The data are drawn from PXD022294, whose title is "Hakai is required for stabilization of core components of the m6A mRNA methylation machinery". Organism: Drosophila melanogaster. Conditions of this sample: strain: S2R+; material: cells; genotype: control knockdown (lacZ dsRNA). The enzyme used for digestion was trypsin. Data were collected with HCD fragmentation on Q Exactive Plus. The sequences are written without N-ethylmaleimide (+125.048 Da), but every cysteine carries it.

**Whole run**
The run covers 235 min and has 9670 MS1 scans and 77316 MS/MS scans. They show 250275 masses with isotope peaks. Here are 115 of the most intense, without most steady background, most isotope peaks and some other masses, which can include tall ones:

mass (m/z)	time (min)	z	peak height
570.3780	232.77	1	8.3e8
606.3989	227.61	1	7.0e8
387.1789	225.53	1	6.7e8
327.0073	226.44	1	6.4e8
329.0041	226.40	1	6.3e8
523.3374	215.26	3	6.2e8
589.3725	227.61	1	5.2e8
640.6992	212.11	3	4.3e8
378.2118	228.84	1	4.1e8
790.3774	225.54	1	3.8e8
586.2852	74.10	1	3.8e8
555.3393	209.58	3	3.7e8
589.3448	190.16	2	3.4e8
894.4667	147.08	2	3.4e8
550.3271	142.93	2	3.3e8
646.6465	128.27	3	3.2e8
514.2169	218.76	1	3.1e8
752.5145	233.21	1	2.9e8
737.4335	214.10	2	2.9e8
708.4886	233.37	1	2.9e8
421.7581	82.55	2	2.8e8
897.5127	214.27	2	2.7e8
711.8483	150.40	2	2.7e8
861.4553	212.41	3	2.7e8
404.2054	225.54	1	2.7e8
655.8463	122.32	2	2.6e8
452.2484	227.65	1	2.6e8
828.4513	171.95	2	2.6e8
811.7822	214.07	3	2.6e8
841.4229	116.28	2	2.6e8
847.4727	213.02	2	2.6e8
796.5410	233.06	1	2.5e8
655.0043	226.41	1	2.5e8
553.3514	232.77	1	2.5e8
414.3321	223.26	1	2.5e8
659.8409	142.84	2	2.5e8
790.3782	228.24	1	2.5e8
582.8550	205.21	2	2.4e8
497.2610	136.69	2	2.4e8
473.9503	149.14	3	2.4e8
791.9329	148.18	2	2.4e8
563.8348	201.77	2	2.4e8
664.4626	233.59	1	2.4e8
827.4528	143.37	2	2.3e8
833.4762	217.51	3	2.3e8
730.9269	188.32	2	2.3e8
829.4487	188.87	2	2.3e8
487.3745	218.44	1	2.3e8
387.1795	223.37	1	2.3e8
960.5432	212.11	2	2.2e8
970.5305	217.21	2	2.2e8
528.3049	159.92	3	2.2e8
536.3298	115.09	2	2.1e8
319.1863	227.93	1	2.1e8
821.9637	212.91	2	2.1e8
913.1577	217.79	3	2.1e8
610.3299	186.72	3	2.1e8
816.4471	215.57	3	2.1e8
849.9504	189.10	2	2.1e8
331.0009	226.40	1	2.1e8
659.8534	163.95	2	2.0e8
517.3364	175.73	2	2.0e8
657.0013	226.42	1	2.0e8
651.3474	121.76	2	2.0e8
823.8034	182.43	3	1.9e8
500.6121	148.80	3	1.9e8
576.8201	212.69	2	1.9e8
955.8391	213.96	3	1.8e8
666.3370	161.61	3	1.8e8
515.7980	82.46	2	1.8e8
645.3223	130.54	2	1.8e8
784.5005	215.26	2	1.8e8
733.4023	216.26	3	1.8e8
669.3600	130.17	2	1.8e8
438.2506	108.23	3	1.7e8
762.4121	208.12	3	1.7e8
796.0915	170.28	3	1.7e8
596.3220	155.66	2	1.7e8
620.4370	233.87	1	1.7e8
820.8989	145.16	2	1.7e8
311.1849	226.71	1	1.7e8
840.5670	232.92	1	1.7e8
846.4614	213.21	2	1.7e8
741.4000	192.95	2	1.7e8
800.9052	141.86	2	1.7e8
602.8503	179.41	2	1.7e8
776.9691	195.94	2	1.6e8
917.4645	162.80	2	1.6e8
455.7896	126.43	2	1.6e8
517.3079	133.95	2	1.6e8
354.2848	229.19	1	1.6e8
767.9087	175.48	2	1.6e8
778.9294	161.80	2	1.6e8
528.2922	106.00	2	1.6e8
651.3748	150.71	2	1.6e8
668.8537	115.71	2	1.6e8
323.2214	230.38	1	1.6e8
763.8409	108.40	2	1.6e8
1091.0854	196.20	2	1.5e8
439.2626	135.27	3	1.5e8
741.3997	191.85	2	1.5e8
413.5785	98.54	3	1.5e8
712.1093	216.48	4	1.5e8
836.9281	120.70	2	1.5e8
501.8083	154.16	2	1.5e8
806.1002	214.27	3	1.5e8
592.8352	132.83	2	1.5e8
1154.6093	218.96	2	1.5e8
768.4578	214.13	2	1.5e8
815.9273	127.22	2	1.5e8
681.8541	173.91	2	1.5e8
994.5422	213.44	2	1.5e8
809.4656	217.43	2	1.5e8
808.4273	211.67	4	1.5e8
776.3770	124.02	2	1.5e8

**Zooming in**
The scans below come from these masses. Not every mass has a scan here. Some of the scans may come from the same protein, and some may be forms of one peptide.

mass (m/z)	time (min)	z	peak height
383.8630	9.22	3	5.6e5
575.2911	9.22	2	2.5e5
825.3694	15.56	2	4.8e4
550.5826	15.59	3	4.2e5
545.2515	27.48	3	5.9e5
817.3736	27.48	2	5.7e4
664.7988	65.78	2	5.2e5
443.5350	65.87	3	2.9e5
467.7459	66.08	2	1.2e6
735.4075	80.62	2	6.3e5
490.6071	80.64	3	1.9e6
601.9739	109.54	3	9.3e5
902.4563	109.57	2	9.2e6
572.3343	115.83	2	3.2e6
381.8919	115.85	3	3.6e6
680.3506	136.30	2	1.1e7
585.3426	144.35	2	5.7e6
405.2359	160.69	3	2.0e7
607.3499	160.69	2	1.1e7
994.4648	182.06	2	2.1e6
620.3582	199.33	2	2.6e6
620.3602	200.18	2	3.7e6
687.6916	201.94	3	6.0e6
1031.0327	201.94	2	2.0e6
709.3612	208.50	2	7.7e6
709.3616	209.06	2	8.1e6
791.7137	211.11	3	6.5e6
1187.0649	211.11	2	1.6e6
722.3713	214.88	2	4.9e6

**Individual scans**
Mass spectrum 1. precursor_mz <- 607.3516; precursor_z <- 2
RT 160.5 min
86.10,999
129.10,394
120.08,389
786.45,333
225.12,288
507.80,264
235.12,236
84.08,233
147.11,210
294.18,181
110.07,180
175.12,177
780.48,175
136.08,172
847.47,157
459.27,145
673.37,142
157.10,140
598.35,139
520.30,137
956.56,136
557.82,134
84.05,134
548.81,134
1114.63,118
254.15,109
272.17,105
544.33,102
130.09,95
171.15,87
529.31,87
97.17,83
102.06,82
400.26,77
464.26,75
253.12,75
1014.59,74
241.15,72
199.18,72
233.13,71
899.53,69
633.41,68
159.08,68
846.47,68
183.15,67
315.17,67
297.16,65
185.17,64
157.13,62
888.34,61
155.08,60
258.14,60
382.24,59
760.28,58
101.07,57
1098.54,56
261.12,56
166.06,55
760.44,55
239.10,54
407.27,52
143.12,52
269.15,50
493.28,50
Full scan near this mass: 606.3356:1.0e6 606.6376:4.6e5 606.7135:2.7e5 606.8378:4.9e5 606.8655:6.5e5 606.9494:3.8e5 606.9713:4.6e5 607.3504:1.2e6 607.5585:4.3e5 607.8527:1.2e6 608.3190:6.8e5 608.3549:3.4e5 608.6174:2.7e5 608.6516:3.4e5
Ions assigned: y1 +K at 147.11; y2 +F at 294.18; y3 +L at 407.27; y4 +H at 544.33; y5 +E at 673.37; y6 +L at 786.45; y7 +I at 899.53; y8 +G at 956.56; y9++ +T at 529.31; y10 +G at 1114.63; y10++ at 557.82; b2 +VG at 157.10; b3 +T at 258.14; b4 +G at 315.17; y1-NH3 at 130.09; y9-H2O++ at 520.30; y10-H2O++ at 548.81; b4-H2O at 297.16; a2 at 129.10; precursor-H2O++ at 598.35; internal-GT at 159.08; internal-ILEH at 493.28; imm. E-H2O at 84.05; imm. K-NH3 at 84.08; imm. L/I at 86.10; imm. E at 102.06; imm. H at 110.07; imm. F at 120.08
Proposed peptide: VGTGILEHLFK (confidence 99%)

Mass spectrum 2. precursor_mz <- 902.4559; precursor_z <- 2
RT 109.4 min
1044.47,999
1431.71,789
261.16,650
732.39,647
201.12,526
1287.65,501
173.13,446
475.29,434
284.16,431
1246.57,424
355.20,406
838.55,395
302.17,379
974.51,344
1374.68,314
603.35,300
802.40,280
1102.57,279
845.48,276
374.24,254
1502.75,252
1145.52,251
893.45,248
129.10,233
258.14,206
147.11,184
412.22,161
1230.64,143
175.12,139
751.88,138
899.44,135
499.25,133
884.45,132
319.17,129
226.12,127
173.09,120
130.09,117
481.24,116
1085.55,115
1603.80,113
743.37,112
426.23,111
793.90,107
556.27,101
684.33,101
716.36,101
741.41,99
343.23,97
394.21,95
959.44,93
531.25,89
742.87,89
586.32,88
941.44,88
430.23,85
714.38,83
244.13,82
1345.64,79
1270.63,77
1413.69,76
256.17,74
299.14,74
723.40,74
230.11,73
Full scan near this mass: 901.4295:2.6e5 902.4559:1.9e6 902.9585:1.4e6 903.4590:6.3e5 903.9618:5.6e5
Ions assigned: y1 +K at 147.11; y2 +N at 261.16; y3 +I at 374.24; y4 +T at 475.29; y5 +Q at 603.35; y6 +E at 732.39; y7 +I at 845.48; y8 +E at 974.51; y9 +Q at 1102.57; y10 +Q at 1230.64; y11 +G at 1287.65; y12 +S at 1374.68; y13 +G at 1431.71; y13++ at 716.36; y14 +A at 1502.75; y14++ at 751.88; y15 +T at 1603.80; y15++ at 802.40; b2 +SL at 201.12; b3 +T at 302.17; b5 +AG at 430.23; b10 at 959.44; y1-H2O at 129.10; y1-NH3 at 130.09; y2-NH3 at 244.13; y5-NH3 at 586.32; y6-H2O at 714.38; y9-NH3 at 1085.55; y11-NH3 at 1270.63; y13-H2O at 1413.69; y14-H2O++ at 742.87; y14-NH3++ at 743.37; b3-H2O at 284.16; b4-H2O at 355.20; b5-H2O at 412.22; b6-H2O at 499.25; b7-H2O at 556.27; b8-H2O at 684.33; b10-H2O at 941.44; a2 at 173.13; precursor-H2O++ at 893.45; internal-TA at 173.09; internal-QT at 230.11
Proposed peptide: SLTAGSGQQEIEQTINK (confidence 99%)

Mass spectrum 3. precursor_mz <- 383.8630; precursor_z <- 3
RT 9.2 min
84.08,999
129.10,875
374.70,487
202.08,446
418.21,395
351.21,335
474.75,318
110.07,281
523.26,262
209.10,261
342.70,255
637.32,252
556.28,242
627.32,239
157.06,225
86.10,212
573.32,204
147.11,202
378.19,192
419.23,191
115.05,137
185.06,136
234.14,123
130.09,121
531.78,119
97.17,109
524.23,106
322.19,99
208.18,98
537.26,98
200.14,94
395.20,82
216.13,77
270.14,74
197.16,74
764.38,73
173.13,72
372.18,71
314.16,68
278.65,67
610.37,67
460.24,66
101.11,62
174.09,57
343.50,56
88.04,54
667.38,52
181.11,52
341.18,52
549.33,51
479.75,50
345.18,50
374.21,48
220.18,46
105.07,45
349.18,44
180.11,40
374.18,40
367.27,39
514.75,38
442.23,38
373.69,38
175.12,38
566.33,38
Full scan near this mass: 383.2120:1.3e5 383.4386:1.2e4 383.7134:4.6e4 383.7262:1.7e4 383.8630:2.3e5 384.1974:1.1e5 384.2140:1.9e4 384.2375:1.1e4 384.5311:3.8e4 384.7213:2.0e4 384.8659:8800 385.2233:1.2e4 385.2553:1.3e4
Ions assigned: y1 +K at 147.11; y2 +S at 234.14; y4 +GQ at 419.23; y5 +H at 556.28; y5++ at 278.65; y6 +A at 627.32; y6++ at 314.16; y7 +H at 764.38; y8++ +A at 418.21; y9++ +L at 474.75; y10++ +N at 531.78; b2 +SN at 202.08; b5 +LAH at 523.26; y1-H2O at 129.10; y1-NH3 at 130.09; y2-H2O at 216.13; y3-NH3 at 345.18; y7-H2O++ at 373.69; y7-NH3++ at 374.18; b2-NH3 at 185.06; a2 at 174.09; precursor-NH3+++ at 378.19; internal-LAH at 322.19; imm. K-NH3 at 84.08; imm. L/I at 86.10; imm. K at 101.11; imm. H at 110.07
Proposed peptide: SNLAHAHGQSK (confidence 99%)

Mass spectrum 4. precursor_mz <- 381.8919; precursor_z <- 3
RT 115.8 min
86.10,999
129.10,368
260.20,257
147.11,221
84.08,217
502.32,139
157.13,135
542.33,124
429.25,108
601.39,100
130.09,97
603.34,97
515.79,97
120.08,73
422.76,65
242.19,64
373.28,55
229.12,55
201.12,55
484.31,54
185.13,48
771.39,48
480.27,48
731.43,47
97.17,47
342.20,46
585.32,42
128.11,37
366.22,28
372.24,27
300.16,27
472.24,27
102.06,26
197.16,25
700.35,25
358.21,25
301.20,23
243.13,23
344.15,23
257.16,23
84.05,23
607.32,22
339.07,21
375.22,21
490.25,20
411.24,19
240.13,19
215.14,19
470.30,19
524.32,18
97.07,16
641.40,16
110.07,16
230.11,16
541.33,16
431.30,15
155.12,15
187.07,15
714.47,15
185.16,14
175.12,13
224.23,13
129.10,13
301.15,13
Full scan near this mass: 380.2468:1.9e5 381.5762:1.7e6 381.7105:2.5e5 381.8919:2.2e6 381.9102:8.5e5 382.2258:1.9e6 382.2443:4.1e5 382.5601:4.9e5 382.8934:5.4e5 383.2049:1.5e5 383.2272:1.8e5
Ions assigned: y1 +K at 147.11; y2 +L at 260.20; y3 +D at 375.22; y4 +D at 490.25; y5 +L at 603.34; y6 +K at 731.43; y6++ at 366.22; y7++ +L at 422.76; y8++ +D at 480.27; y9++ +A at 515.79; b2 +LA at 185.13; b3 +D at 300.16; b5 +LK at 541.33; y1-H2O at 129.10; y1-NH3 at 130.09; y2-H2O at 242.19; y4-H2O at 472.24; y5-H2O at 585.32; a2 at 157.13; internal-AD at 187.07; internal-DL-CO at 201.12; internal-DL at 229.12; internal-LDD at 344.15; internal-DLKL at 470.30; imm. K-NH3 at 84.08; imm. L/I at 86.10
Proposed peptide: LADLKLDDLK (confidence 99%)

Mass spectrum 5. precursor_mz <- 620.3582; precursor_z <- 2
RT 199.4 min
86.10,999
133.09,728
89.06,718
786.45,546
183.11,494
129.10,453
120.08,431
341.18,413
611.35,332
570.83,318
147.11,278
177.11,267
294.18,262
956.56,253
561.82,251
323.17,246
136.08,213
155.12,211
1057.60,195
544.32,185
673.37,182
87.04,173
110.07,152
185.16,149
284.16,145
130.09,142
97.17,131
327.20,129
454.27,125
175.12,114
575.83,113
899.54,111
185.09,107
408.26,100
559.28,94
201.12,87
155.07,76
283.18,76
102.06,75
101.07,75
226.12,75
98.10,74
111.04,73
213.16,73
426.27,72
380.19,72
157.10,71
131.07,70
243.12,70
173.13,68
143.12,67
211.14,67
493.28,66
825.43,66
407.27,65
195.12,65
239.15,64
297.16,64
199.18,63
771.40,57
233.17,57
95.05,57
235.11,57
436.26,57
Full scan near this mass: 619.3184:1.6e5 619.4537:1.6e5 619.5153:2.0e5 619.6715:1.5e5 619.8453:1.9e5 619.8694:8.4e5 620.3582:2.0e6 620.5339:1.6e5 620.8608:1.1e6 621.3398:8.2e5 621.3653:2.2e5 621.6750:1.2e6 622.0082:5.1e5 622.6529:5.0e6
Relative to scan 1, this peptide measures about 26.01 Da heavier. The peaks in common include that scan's y1, y2, y3, y4, y5, y6, y7 and y8. Moved by the same mass: that scan's b2 to 183.11, b3 to 284.16, b4 to 341.18.
Ions assigned: y1 +K at 147.11; y2 +F at 294.18; y3 +L at 407.27; y4 +H at 544.32; y5 +E at 673.37; y6 +L at 786.45; y7 +I at 899.54; y8 +G at 956.56; y9 +T at 1057.60; b2 +[Delta:H(2)C(2)]-VG at 183.11; b3 +T at 284.16; b4 +G at 341.18; b5 +I at 454.27; y1-H2O at 129.10; y1-NH3 at 130.09; b4-H2O at 323.17; b5-H2O at 436.26; a1 at 98.10; a2 at 155.12; a5 at 426.27; precursor-H2O++ at 611.35; internal-LEH at 380.19; internal-ILEH at 493.28; imm. L/I at 86.10; imm. E at 102.06; imm. H at 110.07; imm. F at 120.08
Proposed peptide: [Delta:H(2)C(2)]-VGTGILEHLFK (confidence 65%)

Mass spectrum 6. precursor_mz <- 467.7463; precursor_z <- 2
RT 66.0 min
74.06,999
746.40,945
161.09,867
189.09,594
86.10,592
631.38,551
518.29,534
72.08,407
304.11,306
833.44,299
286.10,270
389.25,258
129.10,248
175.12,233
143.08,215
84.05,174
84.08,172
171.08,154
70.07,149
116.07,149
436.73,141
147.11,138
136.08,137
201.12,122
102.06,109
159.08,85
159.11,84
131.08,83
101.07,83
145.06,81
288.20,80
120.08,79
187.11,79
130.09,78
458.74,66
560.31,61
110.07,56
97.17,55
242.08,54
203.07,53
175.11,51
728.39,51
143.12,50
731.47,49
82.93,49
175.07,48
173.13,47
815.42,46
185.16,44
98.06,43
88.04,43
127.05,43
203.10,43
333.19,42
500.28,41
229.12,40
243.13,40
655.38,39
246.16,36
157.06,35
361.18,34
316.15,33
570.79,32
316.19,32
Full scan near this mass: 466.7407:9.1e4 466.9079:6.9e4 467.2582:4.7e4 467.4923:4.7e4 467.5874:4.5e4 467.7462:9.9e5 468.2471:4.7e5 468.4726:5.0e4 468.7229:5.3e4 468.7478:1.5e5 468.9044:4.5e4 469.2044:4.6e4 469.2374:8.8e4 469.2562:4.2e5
Ions assigned: y1 +R at 175.12; y2 +L at 288.20; y3 +T at 389.25; y4 +E at 518.29; y5 +L at 631.38; y5++ at 316.19; y6 +D at 746.40; y7 +S at 833.44; b2 +TS at 189.09; b3 +D at 304.11; y4-H2O at 500.28; y6-H2O at 728.39; y7-H2O at 815.42; b2-H2O at 171.08; b3-H2O at 286.10; a1 at 74.06; a2 at 161.09; precursor-H2O++ at 458.74; internal-SD-CO at 175.07; internal-DL-CO at 201.12; internal-SD at 203.07; internal-DL at 229.12; internal-LE at 243.13; internal-SDL at 316.15; imm. E-H2O at 84.05; imm. L/I at 86.10; imm. D at 88.04; imm. E at 102.06
Proposed peptide: TSDLETLR (confidence 99%)

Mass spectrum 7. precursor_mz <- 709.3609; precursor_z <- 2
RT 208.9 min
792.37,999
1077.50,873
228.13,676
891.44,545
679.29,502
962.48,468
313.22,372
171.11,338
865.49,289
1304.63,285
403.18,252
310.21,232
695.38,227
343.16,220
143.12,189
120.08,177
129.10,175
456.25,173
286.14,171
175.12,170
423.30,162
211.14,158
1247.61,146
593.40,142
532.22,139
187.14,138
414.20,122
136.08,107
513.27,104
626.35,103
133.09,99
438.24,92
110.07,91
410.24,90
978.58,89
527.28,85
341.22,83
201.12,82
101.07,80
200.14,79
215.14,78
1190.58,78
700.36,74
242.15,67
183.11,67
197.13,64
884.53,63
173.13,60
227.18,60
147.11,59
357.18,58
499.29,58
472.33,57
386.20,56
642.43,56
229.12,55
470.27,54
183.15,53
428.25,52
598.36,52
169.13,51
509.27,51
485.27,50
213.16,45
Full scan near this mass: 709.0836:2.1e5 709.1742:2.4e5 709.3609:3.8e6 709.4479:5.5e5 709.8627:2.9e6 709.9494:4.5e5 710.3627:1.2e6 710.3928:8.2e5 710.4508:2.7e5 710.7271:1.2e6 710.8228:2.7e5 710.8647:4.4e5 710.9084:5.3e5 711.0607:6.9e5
Ions assigned: y1 +R at 175.12; y2 +C at 403.18; y3 +E at 532.22; y4 +F at 679.29; y5 +L at 792.37; y6 +V at 891.44; y7 +A at 962.48; y8 +D at 1077.50; y9 +L at 1190.58; y10 +G at 1247.61; y11 +G at 1304.63; b2 +LG at 171.11; b3 +G at 228.13; b4 +L at 341.22; b5 +D at 456.25; b6 +A at 527.28; b7 +V at 626.35; b5-H2O at 438.24; b6-H2O at 509.27; a2 at 143.12; a3 at 200.14; a4 at 313.22; a5 at 428.25; a6 at 499.29; a7 at 598.36; precursor-H2O++ at 700.36; internal-LD-CO at 201.12; internal-VL at 213.16; internal-LD at 229.12; internal-GLD at 286.14; internal-GGLD at 343.16; internal-GLDA at 357.18; imm. F at 120.08
Proposed peptide: LGGLDAVLFECR (confidence 99%)

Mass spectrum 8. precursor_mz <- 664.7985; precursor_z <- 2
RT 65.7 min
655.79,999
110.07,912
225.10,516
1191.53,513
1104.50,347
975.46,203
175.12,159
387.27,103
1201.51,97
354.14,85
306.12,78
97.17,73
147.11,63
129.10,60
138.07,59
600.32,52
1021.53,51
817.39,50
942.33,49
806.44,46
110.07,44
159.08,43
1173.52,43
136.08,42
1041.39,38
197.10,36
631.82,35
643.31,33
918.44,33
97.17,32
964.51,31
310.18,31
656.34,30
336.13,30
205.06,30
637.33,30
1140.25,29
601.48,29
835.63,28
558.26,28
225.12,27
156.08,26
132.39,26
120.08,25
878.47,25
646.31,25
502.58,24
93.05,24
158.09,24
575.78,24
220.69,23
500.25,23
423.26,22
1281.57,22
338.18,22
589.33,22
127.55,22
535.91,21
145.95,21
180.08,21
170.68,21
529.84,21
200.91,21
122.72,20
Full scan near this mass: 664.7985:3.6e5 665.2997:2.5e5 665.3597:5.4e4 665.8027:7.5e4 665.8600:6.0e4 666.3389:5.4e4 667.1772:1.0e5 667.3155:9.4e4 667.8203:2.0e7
Ions assigned: y1 +R at 175.12; y3 +VI at 387.27; y5 +SD at 589.33; y6 +C at 817.39; y7 +T at 918.44; y8 +G at 975.46; y9 +E at 1104.50; y10 +S at 1191.53; b2 +HS at 225.10; b3 +E at 354.14; b8 at 942.33; b9 +V at 1041.39; y1-NH3 at 158.09; y10-H2O at 1173.52; b3-H2O at 336.13; a2 at 197.10; precursor-H2O++ at 655.79; internal-GT at 159.08; imm. H at 110.07
Proposed peptide: HSEGTCSDVIR (confidence 99%)

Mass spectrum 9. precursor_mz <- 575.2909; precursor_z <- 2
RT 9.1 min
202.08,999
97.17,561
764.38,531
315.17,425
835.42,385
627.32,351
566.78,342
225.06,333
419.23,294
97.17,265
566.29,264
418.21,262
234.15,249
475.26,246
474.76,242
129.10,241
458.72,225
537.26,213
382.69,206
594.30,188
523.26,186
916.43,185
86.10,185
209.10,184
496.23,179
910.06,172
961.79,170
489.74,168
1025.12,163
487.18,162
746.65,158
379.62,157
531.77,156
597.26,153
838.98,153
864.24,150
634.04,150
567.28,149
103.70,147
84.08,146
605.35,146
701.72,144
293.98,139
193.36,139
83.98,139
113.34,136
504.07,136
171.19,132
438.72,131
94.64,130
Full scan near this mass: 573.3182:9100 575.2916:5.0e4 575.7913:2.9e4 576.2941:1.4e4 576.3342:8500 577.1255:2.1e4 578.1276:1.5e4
Same neutral mass as scan 3, at another charge and at about the same time. Shared peaks include that scan's b5, y2, y4, y6, y7, y8++, y9++ and y10++.
Ions assigned: y2 +SK at 234.15; y4 +GQ at 419.23; y6 +AH at 627.32; y7 +H at 764.38; y7++ at 382.69; y8 +A at 835.42; y8++ at 418.21; y9++ +L at 474.76; y10++ +N at 531.77; b2 +SN at 202.08; b3 +L at 315.17; b5 +AH at 523.26; b6 +A at 594.30; b9 +HGQ at 916.43; b9++ at 458.72; y1-H2O at 129.10; precursor-H2O++ at 566.29; precursor-NH3++ at 566.78; internal-AH at 209.10; imm. K-NH3 at 84.08; imm. L/I at 86.10; y9++ isotope at 475.26
Proposed peptide: SNLAHAHGQSK (confidence 99%)

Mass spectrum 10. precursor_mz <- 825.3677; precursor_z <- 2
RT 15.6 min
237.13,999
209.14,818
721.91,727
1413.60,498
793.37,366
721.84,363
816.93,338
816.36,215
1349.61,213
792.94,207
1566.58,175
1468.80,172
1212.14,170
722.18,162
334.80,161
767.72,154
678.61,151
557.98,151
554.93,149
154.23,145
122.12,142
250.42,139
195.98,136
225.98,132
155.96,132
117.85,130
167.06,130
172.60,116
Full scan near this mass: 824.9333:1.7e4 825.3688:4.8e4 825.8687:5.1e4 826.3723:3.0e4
Ions assigned: y13 at 1413.60; b2 +HV at 237.13; y13-CH4SO at 1349.61; a2 at 209.14; precursor-CH4SO++ at 793.37; precursor-H2O++ at 816.36
Proposed peptide: HVSSASQANYSM[Oxidation]SHK (confidence 60%)

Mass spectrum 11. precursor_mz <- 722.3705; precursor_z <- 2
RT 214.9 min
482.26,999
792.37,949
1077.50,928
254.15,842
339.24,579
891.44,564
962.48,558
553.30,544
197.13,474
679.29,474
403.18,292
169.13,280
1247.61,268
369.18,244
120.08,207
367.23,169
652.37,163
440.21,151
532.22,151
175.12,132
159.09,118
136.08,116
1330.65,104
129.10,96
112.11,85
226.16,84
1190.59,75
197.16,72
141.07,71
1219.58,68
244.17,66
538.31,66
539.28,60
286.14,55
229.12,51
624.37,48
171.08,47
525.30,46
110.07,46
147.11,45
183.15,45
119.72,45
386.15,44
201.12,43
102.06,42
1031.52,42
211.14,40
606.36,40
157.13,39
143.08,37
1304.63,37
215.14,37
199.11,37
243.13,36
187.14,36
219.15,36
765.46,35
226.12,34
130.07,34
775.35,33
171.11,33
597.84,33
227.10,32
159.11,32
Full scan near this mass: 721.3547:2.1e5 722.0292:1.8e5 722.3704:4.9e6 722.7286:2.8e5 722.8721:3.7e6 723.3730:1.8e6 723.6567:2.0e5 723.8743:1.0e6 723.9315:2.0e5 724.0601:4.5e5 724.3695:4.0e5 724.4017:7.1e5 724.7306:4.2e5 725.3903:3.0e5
Compared with scan 7, this peptide measures about 26.02 Da heavier. The peaks in common include that scan's y4, y5, y6, y7, y8, y9, y10 and y11. Shifted by that mass: scan 7's b2 to 197.13, b3 to 254.15, b4 to 367.23, b5 to 482.26, b6 to 553.30.
Ions assigned: y1 +R at 175.12; y2 +C at 403.18; y3 +E at 532.22; y4 +F at 679.29; y5 +L at 792.37; y6 +V at 891.44; y7 +A at 962.48; y8 +D at 1077.50; y9 +L at 1190.59; y10 +G at 1247.61; y11 +G at 1304.63; b2 +[Delta:H(2)C(2)]-LG at 197.13; b3 +G at 254.15; b4 +L at 367.23; b5 +D at 482.26; b6 +A at 553.30; b7 +V at 652.37; b8 +L at 765.46; y2-NH3 at 386.15; y5-NH3 at 775.35; a1 at 112.11; a2 at 169.13; a3 at 226.16; a4 at 339.24; a6 at 525.30; a7 at 624.37; internal-GL at 171.11; internal-LD-CO at 201.12; internal-LD at 229.12; internal-GLD at 286.14; imm. E at 102.06; imm. F at 120.08
Proposed peptide: [Delta:H(2)C(2)]-LGGLDAVLFECR (confidence 90%)

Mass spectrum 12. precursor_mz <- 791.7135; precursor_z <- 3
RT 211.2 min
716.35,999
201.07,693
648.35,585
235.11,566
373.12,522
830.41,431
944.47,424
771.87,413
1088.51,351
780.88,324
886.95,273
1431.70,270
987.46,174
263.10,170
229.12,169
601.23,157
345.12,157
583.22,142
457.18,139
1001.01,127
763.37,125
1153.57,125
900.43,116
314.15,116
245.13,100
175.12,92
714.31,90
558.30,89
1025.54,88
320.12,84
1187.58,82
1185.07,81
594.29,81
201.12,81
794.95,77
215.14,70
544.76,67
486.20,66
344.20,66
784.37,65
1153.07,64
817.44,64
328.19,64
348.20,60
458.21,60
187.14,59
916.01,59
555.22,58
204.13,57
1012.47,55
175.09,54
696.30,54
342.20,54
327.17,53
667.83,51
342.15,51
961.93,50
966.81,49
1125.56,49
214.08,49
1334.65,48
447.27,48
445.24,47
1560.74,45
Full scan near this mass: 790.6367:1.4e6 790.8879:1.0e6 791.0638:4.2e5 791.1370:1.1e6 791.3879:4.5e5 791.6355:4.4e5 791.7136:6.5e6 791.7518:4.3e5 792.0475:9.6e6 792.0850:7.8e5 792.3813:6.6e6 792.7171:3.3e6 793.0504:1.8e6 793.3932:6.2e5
Ions assigned: y1 +R at 175.12; y6 at 648.35; y7 +D at 763.37; y8 +H at 900.43; y9 +S at 987.46; y10 +T at 1088.51; y10++ at 544.76; y11 +V at 1187.58; y11++ at 594.29; y12 +F at 1334.65; y12++ at 667.83; y13 +P at 1431.70; y13++ at 716.35; y14 +E at 1560.74; y14++ at 780.88; y15++ +V at 830.41; y16++ +L at 886.95; y17++ +D at 944.47; y18++ +L at 1001.01; b3 +SGC at 373.12; b4 +L at 486.20; b5 +D at 601.23; b6 +L at 714.31; y14-H2O++ at 771.87; b5-H2O at 583.22; b6-H2O at 696.30; a3 at 345.12; a4 at 458.21; internal-VT at 201.12; internal-LD at 229.12; internal-PF at 245.13; internal-CL-CO at 314.15; internal-DLV at 328.19; internal-CL at 342.15; internal-LDL at 342.20; internal-PFV at 344.20; internal-PFVT at 445.24; internal-CLD at 457.18
Proposed peptide: SGCLDLVEPFVTSHDPSAFAR (confidence 99%)

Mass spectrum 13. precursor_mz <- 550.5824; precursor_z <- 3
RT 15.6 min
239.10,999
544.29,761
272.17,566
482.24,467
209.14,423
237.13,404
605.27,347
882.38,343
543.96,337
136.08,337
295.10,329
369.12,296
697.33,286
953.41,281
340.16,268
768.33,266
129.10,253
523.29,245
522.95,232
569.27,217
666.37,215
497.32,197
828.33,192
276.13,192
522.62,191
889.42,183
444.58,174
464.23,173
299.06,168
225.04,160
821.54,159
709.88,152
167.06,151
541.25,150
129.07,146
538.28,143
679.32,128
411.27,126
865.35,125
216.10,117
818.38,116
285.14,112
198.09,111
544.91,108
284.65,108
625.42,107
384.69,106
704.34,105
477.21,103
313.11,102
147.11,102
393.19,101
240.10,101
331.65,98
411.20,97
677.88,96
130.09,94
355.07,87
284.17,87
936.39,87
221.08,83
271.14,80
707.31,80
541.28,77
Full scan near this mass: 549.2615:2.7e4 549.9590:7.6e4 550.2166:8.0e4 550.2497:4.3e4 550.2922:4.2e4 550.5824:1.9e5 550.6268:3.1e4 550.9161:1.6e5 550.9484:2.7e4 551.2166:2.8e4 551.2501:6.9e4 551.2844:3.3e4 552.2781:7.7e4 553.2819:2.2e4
Ions assigned: y1 +K at 147.11; y2 +H at 284.17; y5 +SM[Oxidation]S at 605.27; y6 +Y at 768.33; y7 +N at 882.38; y8 +A at 953.41; y8++ at 477.21; y13++ at 707.31; b2 +HV at 237.13; b4 +SS at 411.20; b5 +A at 482.24; b6 +S at 569.27; b6++ at 285.14; b7 +Q at 697.33; b8++ +A at 384.69; y1-H2O at 129.10; y1-NH3 at 130.09; y6-CH4SO at 704.34; y7-CH4SO at 818.38; y7-NH3 at 865.35; y8-CH4SO at 889.42; y8-NH3 at 936.39; b4-H2O at 393.19; b5-H2O at 464.23; b6-H2O++ at 276.13; b7-H2O at 679.32; b7-H2O++ at 340.16; a2 at 209.14; precursor-NH3+++ at 544.91; internal-SQ-H2O at 198.09; internal-SQ at 216.10; imm. Y at 136.08
Proposed peptide: HVSSASQANYSM[Oxidation]SHK (confidence 99%)

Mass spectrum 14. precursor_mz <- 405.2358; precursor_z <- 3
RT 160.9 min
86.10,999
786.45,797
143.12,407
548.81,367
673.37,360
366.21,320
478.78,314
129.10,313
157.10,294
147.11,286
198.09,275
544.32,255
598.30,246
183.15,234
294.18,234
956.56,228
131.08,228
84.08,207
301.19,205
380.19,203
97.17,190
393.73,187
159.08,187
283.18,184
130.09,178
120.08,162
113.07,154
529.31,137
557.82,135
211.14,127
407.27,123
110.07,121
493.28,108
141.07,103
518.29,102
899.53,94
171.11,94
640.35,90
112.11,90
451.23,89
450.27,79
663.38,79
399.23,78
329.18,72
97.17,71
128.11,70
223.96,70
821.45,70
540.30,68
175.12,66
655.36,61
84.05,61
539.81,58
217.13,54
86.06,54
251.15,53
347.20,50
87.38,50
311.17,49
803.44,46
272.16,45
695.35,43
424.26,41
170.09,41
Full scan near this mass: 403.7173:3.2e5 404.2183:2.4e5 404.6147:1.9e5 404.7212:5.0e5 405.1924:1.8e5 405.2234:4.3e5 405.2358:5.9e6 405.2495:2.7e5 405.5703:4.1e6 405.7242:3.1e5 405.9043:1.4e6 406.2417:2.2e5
Same neutral mass as scan 1, in a different charge state and at about the same time. The peaks in common include that scan's y3, y4, y5, y6, y7, y8, y9++ and y10++.
Ions assigned: y1 +K at 147.11; y2 +F at 294.18; y3 +L at 407.27; y4 +H at 544.32; y5 +E at 673.37; y6 +L at 786.45; y6++ at 393.73; y7 +I at 899.53; y7++ at 450.27; y8 +G at 956.56; y8++ at 478.78; y9++ +T at 529.31; y10++ +G at 557.82; b2 +VG at 157.10; y1-NH3 at 130.09; y5-H2O at 655.36; y10-H2O++ at 548.81; a2 at 129.10; precursor-H2O+++ at 399.23; internal-GT-CO at 131.08; internal-GT-H2O at 141.07; internal-GI-CO at 143.12; internal-GT at 159.08; internal-GI at 171.11; internal-HL at 251.15; internal-TGI at 272.16; internal-GTGI at 329.18; internal-LEH at 380.19; internal-ILEH at 493.28; imm. E-H2O at 84.05; imm. K-NH3 at 84.08; imm. L/I at 86.10; imm. H at 110.07; imm. F at 120.08
Proposed peptide: VGTGILEHLFK (confidence 99%)

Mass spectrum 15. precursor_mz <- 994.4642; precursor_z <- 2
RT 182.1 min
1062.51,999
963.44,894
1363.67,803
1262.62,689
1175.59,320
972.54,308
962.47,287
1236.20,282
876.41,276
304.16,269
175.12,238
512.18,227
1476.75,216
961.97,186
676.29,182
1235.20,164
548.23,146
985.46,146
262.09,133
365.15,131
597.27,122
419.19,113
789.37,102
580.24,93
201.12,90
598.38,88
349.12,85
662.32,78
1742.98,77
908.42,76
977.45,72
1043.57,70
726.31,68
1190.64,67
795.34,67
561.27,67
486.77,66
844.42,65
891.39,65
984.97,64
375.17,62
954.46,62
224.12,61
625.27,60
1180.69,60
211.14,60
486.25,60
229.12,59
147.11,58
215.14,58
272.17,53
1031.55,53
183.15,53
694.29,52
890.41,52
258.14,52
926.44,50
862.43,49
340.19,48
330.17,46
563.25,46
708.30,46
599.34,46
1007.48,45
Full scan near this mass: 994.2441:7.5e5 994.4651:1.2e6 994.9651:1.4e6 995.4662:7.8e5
Ions assigned: y1 +R at 175.12; y2 +E at 304.16; y3 +D at 419.19; y4 +E at 548.23; y5 +Q at 676.29; y6 +L at 789.37; y7 +S at 876.41; y8 +S at 963.44; y9 +V at 1062.51; y10 +I at 1175.59; y11 +S at 1262.62; y12 +T at 1363.67; y13 +L at 1476.75; b3 +YSN at 365.15; b4 +M[Oxidation] at 512.18; b5 +L at 625.27; b6 +T at 726.31; b5-CH4SO at 561.27; b6-CH4SO at 662.32; b6-H2O at 708.30; b7-H2O at 795.34; b8-CH4SO at 862.43; b8-H2O at 908.42; b9-H2O at 1007.48; a5 at 597.27; precursor-CH4SO++ at 962.47; precursor-H2O++ at 985.46; internal-SI at 201.12; internal-LT at 215.14; internal-NM[Oxidation] at 262.09; internal-SNM[Oxidation] at 349.12; internal-NM[Oxidation]L at 375.17
Proposed peptide: YSNM[Oxidation]LTSIVSSLQEDER (confidence 99%)

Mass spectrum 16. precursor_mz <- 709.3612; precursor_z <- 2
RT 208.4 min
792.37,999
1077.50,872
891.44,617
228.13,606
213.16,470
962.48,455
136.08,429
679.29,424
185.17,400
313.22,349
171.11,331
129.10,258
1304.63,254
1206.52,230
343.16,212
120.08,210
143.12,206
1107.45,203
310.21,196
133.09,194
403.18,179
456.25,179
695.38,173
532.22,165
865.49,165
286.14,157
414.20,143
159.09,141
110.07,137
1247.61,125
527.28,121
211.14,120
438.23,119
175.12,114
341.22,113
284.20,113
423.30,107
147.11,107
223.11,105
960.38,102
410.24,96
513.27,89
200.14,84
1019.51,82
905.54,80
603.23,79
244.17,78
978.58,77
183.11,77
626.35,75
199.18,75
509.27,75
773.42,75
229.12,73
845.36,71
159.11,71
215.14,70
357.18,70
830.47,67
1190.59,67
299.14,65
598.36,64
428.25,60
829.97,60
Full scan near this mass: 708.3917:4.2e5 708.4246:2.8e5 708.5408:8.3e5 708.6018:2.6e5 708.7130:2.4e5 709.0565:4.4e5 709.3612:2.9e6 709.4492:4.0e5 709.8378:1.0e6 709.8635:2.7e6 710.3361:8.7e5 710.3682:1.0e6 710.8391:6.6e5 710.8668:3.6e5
Same precursor as scan 7. Recurring here: scan 7's y4, y5, y6, y7, y8, y9, y10 and y11.
Ions assigned: y1 +R at 175.12; y2 +C at 403.18; y3 +E at 532.22; y4 +F at 679.29; y5 +L at 792.37; y6 +V at 891.44; y7 +A at 962.48; y8 +D at 1077.50; y9 +L at 1190.59; y10 +G at 1247.61; y11 +G at 1304.63; b2 +LG at 171.11; b3 +G at 228.13; b4 +L at 341.22; b5 +D at 456.25; b6 +A at 527.28; b7 +V at 626.35; b5-H2O at 438.23; b6-H2O at 509.27; a2 at 143.12; a3 at 200.14; a4 at 313.22; a5 at 428.25; a7 at 598.36; internal-LD at 229.12; internal-AVL at 284.20; internal-GLD at 286.14; internal-GGLD at 343.16; internal-GLDA at 357.18; imm. F at 120.08
Proposed peptide: LGGLDAVLFECR (confidence 99%)
Probably co-isolated: VLVFDLECCK, 2+, precursor 709.84. Ions: y1 at 147.11; b2 at 213.16; y3 at 603.23; y5 at 845.36; y6 at 960.38; y7 at 1107.45; y8 at 1206.52

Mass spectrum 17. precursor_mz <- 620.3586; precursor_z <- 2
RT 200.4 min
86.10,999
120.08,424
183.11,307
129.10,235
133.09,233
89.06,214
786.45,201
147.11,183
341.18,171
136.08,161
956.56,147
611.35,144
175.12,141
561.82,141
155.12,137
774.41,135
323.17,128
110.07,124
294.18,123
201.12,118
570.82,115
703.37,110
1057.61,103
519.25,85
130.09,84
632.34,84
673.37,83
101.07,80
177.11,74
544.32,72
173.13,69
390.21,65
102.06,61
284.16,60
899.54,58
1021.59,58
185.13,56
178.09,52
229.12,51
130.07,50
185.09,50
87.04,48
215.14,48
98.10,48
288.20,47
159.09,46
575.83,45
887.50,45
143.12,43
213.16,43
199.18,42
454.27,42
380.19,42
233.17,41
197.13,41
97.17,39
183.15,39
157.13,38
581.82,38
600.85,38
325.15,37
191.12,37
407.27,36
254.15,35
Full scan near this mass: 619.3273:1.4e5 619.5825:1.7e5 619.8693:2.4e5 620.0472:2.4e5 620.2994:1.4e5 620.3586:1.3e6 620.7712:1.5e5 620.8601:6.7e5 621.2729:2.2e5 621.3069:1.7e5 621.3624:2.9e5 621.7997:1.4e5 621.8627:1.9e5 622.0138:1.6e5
Against scan 1, the neutral mass is about 26.01 Da heavier. Shared peaks include that scan's y1, y2, y3, y4, y5, y6, y7 and y8. Shifted by that mass: scan 1's b2 to 183.11, b3 to 284.16, b4 to 341.18.
Ions assigned: y1 +K at 147.11; y2 +F at 294.18; y3 +L at 407.27; y4 +H at 544.32; y5 +E at 673.37; y6 +L at 786.45; y7 +I at 899.54; y8 +G at 956.56; y9 +T at 1057.61; b2 +[Delta:H(2)C(2)]-VG at 183.11; b3 +T at 284.16; b4 +G at 341.18; b5 +I at 454.27; y1-H2O at 129.10; y1-NH3 at 130.09; b4-H2O at 323.17; a1 at 98.10; a2 at 155.12; precursor-H2O++ at 611.35; internal-LEH at 380.19; imm. L/I at 86.10; imm. E at 102.06; imm. H at 110.07; imm. F at 120.08
Proposed peptide: [Delta:H(2)C(2)]-VGTGILEHLFK (confidence 80%)

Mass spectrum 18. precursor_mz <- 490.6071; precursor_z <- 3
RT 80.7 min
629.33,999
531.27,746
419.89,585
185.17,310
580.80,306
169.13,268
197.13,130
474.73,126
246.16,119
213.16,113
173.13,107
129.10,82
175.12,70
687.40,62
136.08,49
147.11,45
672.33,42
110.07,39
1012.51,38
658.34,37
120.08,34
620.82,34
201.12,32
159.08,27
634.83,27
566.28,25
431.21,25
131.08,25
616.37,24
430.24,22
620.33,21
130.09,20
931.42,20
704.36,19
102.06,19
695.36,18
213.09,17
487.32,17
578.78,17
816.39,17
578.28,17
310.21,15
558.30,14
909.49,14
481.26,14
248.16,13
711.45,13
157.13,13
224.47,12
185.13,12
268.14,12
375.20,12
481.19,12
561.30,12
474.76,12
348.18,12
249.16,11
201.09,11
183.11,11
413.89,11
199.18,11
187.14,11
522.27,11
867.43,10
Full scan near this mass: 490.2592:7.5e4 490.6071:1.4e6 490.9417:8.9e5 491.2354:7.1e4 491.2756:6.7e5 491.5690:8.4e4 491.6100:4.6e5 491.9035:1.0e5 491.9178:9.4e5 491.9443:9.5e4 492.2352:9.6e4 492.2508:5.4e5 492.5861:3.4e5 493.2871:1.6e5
Ions assigned: y1 +R at 175.12; y2 +A at 246.16; y3 +E at 375.20; y7++ at 431.21; y8++ +S at 474.73; y9++ +L at 531.27; y10++ +V at 580.80; y11++ +P at 629.33; y11+++ at 419.89; b2 +LV at 213.16; b3 +P at 310.21; y8-NH3 at 931.42; y9-H2O++ at 522.27; y11-H2O++ at 620.33; y11-NH3++ at 620.82; a2 at 185.17; internal-VP-CO at 169.13; internal-LS-CO at 173.13; internal-LS-H2O at 183.11; internal-VP at 197.13; internal-EA at 201.09; internal-LS at 201.12; imm. E at 102.06
Proposed peptide: LVPVLSSNREEAR (confidence 99%)

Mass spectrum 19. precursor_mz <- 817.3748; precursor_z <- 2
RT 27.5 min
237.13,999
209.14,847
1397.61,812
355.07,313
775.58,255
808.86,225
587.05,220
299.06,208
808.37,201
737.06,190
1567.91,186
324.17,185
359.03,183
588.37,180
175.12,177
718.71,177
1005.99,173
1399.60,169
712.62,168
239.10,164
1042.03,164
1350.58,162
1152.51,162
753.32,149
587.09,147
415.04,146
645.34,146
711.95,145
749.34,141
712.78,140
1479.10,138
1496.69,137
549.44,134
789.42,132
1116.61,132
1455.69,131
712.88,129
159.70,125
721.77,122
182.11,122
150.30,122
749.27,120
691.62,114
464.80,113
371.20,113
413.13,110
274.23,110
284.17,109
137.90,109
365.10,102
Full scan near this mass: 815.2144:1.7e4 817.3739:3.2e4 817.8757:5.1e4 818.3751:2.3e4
Ions assigned: y2 +HK at 284.17; y3 +S at 371.20; y10 at 1152.51; y13 +SSA at 1397.61; y14 +V at 1496.69; b2 +HV at 237.13; b3 +S at 324.17; b13 at 1350.58; a2 at 209.14; precursor-H2O++ at 808.37; precursor-NH3++ at 808.86
Proposed peptide: HVSSASQANYSMSHK (confidence 90%)

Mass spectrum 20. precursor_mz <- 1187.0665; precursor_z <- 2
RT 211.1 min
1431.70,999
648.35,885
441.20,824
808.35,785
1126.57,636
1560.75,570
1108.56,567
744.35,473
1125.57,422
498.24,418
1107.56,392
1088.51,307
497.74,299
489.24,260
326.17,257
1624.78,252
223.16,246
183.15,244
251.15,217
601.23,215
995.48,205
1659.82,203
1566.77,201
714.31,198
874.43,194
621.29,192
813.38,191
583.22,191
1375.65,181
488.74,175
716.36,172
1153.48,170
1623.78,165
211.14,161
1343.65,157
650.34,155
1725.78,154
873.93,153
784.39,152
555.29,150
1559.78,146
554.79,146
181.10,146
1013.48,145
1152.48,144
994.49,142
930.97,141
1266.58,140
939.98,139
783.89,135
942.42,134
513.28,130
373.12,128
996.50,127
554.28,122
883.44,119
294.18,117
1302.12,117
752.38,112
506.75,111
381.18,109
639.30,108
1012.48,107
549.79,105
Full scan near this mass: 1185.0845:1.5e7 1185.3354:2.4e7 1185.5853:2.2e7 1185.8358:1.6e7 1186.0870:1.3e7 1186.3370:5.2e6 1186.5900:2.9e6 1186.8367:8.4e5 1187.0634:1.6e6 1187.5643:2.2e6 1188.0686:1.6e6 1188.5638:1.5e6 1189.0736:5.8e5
The same neutral mass as scan 12, at another charge and at about the same time. Shared peaks include scan 12's b3, b5, b6, y6, y10, y13, y13++ and y14.
Ions assigned: y6 at 648.35; y10 at 1088.51; y13 +PFV at 1431.70; y13++ at 716.36; y14 +E at 1560.75; y15 +V at 1659.82; b3 +SGC at 373.12; b5 +LD at 601.23; b6 +L at 714.31; b7 +V at 813.38; b8 +E at 942.42; b15 at 1725.78; b5-H2O at 583.22; internal-VEP at 326.17
Proposed peptide: SGCLDLVEPFVTSHDPSAFAR (confidence 90%)

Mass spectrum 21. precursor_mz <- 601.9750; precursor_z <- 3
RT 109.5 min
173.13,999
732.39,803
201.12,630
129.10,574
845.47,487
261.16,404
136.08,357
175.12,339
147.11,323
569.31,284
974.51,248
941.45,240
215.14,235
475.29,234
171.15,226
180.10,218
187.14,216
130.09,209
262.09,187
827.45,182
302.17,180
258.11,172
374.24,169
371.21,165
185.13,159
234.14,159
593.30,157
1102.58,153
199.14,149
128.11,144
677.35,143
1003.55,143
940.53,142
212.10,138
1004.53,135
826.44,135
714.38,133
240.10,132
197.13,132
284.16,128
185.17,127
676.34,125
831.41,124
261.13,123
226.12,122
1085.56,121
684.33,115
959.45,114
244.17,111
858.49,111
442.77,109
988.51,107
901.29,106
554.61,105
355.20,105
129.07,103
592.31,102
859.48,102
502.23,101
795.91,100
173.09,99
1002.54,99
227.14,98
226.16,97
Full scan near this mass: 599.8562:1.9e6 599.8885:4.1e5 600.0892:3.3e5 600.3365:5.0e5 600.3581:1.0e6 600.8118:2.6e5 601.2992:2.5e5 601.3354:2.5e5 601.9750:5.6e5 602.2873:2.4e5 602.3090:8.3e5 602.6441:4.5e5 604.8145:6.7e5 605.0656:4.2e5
The same neutral mass as scan 2, in a different charge state and at about the same time. The peaks in common include that scan's y1, y2, y3, y4, y6, y7, y8 and y9.
Ions assigned: y1 +K at 147.11; y2 +N at 261.16; y3 +I at 374.24; y4 +T at 475.29; y6 +EQ at 732.39; y7 +I at 845.47; y8 +E at 974.51; y9 +Q at 1102.58; b2 +SL at 201.12; b3 +T at 302.17; b10 at 959.45; y1-H2O at 129.10; y1-NH3 at 130.09; y6-H2O at 714.38; y9-NH3 at 1085.56; b3-H2O at 284.16; b4-H2O at 355.20; b8-H2O at 684.33; a2 at 173.13; internal-AG at 129.07; internal-TA at 173.09; internal-LT-CO at 187.14; internal-LT-H2O at 197.13; internal-LT at 215.14; internal-QE-H2O at 240.10; internal-QE at 258.11
Proposed peptide: SLTAGSGQQEIEQTINK (confidence 99%)

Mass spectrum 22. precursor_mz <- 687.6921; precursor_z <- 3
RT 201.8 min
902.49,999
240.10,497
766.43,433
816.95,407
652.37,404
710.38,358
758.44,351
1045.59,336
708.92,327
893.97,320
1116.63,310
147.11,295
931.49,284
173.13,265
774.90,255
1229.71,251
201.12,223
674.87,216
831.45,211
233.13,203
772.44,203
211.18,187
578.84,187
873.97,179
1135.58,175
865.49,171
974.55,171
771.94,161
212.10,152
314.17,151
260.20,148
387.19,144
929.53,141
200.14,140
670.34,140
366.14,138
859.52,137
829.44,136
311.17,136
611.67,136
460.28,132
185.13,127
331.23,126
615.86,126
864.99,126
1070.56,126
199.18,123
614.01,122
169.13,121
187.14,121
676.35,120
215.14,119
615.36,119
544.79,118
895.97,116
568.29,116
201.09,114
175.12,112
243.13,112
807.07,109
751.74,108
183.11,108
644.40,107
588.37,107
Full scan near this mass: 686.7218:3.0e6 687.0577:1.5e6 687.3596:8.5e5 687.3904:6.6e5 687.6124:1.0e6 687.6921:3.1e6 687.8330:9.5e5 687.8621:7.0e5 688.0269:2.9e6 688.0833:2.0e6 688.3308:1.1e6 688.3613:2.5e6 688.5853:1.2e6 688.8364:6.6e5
Ions assigned: y1 +K at 147.11; y2 +L at 260.20; y3 +A at 331.23; y4 +E at 460.28; y6 +AI at 644.40; y7 +N at 758.44; y10++ +REI at 578.84; y11++ +F at 652.37; y12++ +I at 708.92; y13++ +D at 766.43; y14++ +T at 816.95; y15++ +N at 873.97; y16++ +G at 902.49; y16-NH3++ at 893.97; b2-H2O at 240.10; internal-AIE at 314.17
Proposed peptide: EQGNTDIFREINAIEALK (confidence 99%)
Probably co-isolated: VTQSVEAILAADSAIAKLEK, 3+, precursor 686.39. Ions: b2 at 201.12; y5 at 588.37; y8 at 859.52; y9 at 974.55; y10 at 1045.59; y11 at 1116.63; y12 at 1229.71

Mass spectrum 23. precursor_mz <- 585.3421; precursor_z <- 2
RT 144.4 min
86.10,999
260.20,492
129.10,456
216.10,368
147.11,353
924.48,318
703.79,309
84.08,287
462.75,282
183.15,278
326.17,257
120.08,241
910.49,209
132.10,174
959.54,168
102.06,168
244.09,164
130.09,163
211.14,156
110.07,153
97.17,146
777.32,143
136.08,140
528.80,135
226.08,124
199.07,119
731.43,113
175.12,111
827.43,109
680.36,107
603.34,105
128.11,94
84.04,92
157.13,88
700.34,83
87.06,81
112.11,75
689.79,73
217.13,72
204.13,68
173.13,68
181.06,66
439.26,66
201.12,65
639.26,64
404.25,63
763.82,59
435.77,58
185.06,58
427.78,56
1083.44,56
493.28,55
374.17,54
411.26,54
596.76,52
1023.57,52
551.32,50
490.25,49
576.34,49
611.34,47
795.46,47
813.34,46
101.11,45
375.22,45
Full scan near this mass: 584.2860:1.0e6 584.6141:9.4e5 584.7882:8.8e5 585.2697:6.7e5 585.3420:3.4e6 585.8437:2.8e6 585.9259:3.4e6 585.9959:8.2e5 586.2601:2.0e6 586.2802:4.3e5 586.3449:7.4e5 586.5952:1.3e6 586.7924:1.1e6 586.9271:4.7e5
Ions assigned: y1 +K at 147.11; y2 +L at 260.20; y3 +D at 375.22; y4 +D at 490.25; y5 +L at 603.34; y6 +K at 731.43; y8 +DL at 959.54; b2 +[Delta:H(2)C(2)]-LA at 211.14; b3 +D at 326.17; b4 +L at 439.26; b7 +KLD at 795.46; b8 +D at 910.49; b9 +L at 1023.57; y1-H2O at 129.10; y1-NH3 at 130.09; a1 at 112.11; a2 at 183.15; a4 at 411.26; precursor-H2O++ at 576.34; imm. K-NH3 at 84.08; imm. L/I at 86.10; imm. K at 101.11
Proposed peptide: [Delta:H(2)C(2)]-LADLKLDDLK (confidence 50%)

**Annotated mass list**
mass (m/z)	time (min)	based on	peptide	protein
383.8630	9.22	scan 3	SNLAHAHGQSK	Sarm
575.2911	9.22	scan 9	SNLAHAHGQSK	Sarm
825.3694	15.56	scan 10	HVSSASQANYSM[Oxidation]SHK (uncertain)	Sarm, if the peptide is right
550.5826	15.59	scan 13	HVSSASQANYSM[Oxidation]SHK	Sarm
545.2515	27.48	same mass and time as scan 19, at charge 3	HVSSASQANYSMSHK	Sarm
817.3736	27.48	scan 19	HVSSASQANYSMSHK	Sarm
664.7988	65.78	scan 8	HSEGTCSDVIR	Sarm
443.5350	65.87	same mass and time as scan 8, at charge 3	HSEGTCSDVIR	Sarm
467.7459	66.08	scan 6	TSDLETLR	Sarm
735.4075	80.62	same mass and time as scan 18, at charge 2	LVPVLSSNREEAR	Sarm
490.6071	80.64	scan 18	LVPVLSSNREEAR	Sarm
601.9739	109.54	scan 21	SLTAGSGQQEIEQTINK	Sarm
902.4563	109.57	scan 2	SLTAGSGQQEIEQTINK	Sarm
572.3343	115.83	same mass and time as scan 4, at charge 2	LADLKLDDLK	Sarm
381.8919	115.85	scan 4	LADLKLDDLK	Sarm
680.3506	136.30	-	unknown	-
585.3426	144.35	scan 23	[Delta:H(2)C(2)]-LADLKLDDLK (only a guess)	Sarm, if the peptide is right
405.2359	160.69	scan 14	VGTGILEHLFK	Sarm
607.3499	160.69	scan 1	VGTGILEHLFK	Sarm
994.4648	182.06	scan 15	YSNM[Oxidation]LTSIVSSLQEDER	Sarm
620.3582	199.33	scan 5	[Delta:H(2)C(2)]-VGTGILEHLFK (uncertain)	Sarm, if the peptide is right
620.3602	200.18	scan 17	[Delta:H(2)C(2)]-VGTGILEHLFK (uncertain)	Sarm, if the peptide is right
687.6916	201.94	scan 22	EQGNTDIFREINAIEALK	Sarm
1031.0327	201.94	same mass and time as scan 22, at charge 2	EQGNTDIFREINAIEALK	Sarm
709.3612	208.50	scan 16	LGGLDAVLFECR	Sarm
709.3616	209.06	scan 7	LGGLDAVLFECR	Sarm
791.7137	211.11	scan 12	SGCLDLVEPFVTSHDPSAFAR	Sarm
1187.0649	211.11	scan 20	SGCLDLVEPFVTSHDPSAFAR	Sarm
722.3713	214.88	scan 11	[Delta:H(2)C(2)]-LGGLDAVLFECR	Sarm

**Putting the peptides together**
- Scans 1, 2, 3, 4, 6, 7, 8, 9, 11, 12, 13, 14, 15, 16, 18, 19, 20, 21 and 22: 12 peptides of NAD(+) hydrolase sarm1 (Sarm, Q6IDD9). These scans cover residues 273-287, 313-356, 466-507, 572-603, 609-621 and 637-654 of its 1360 residues. Scans 5, 10, 17 and 23 may belong here too.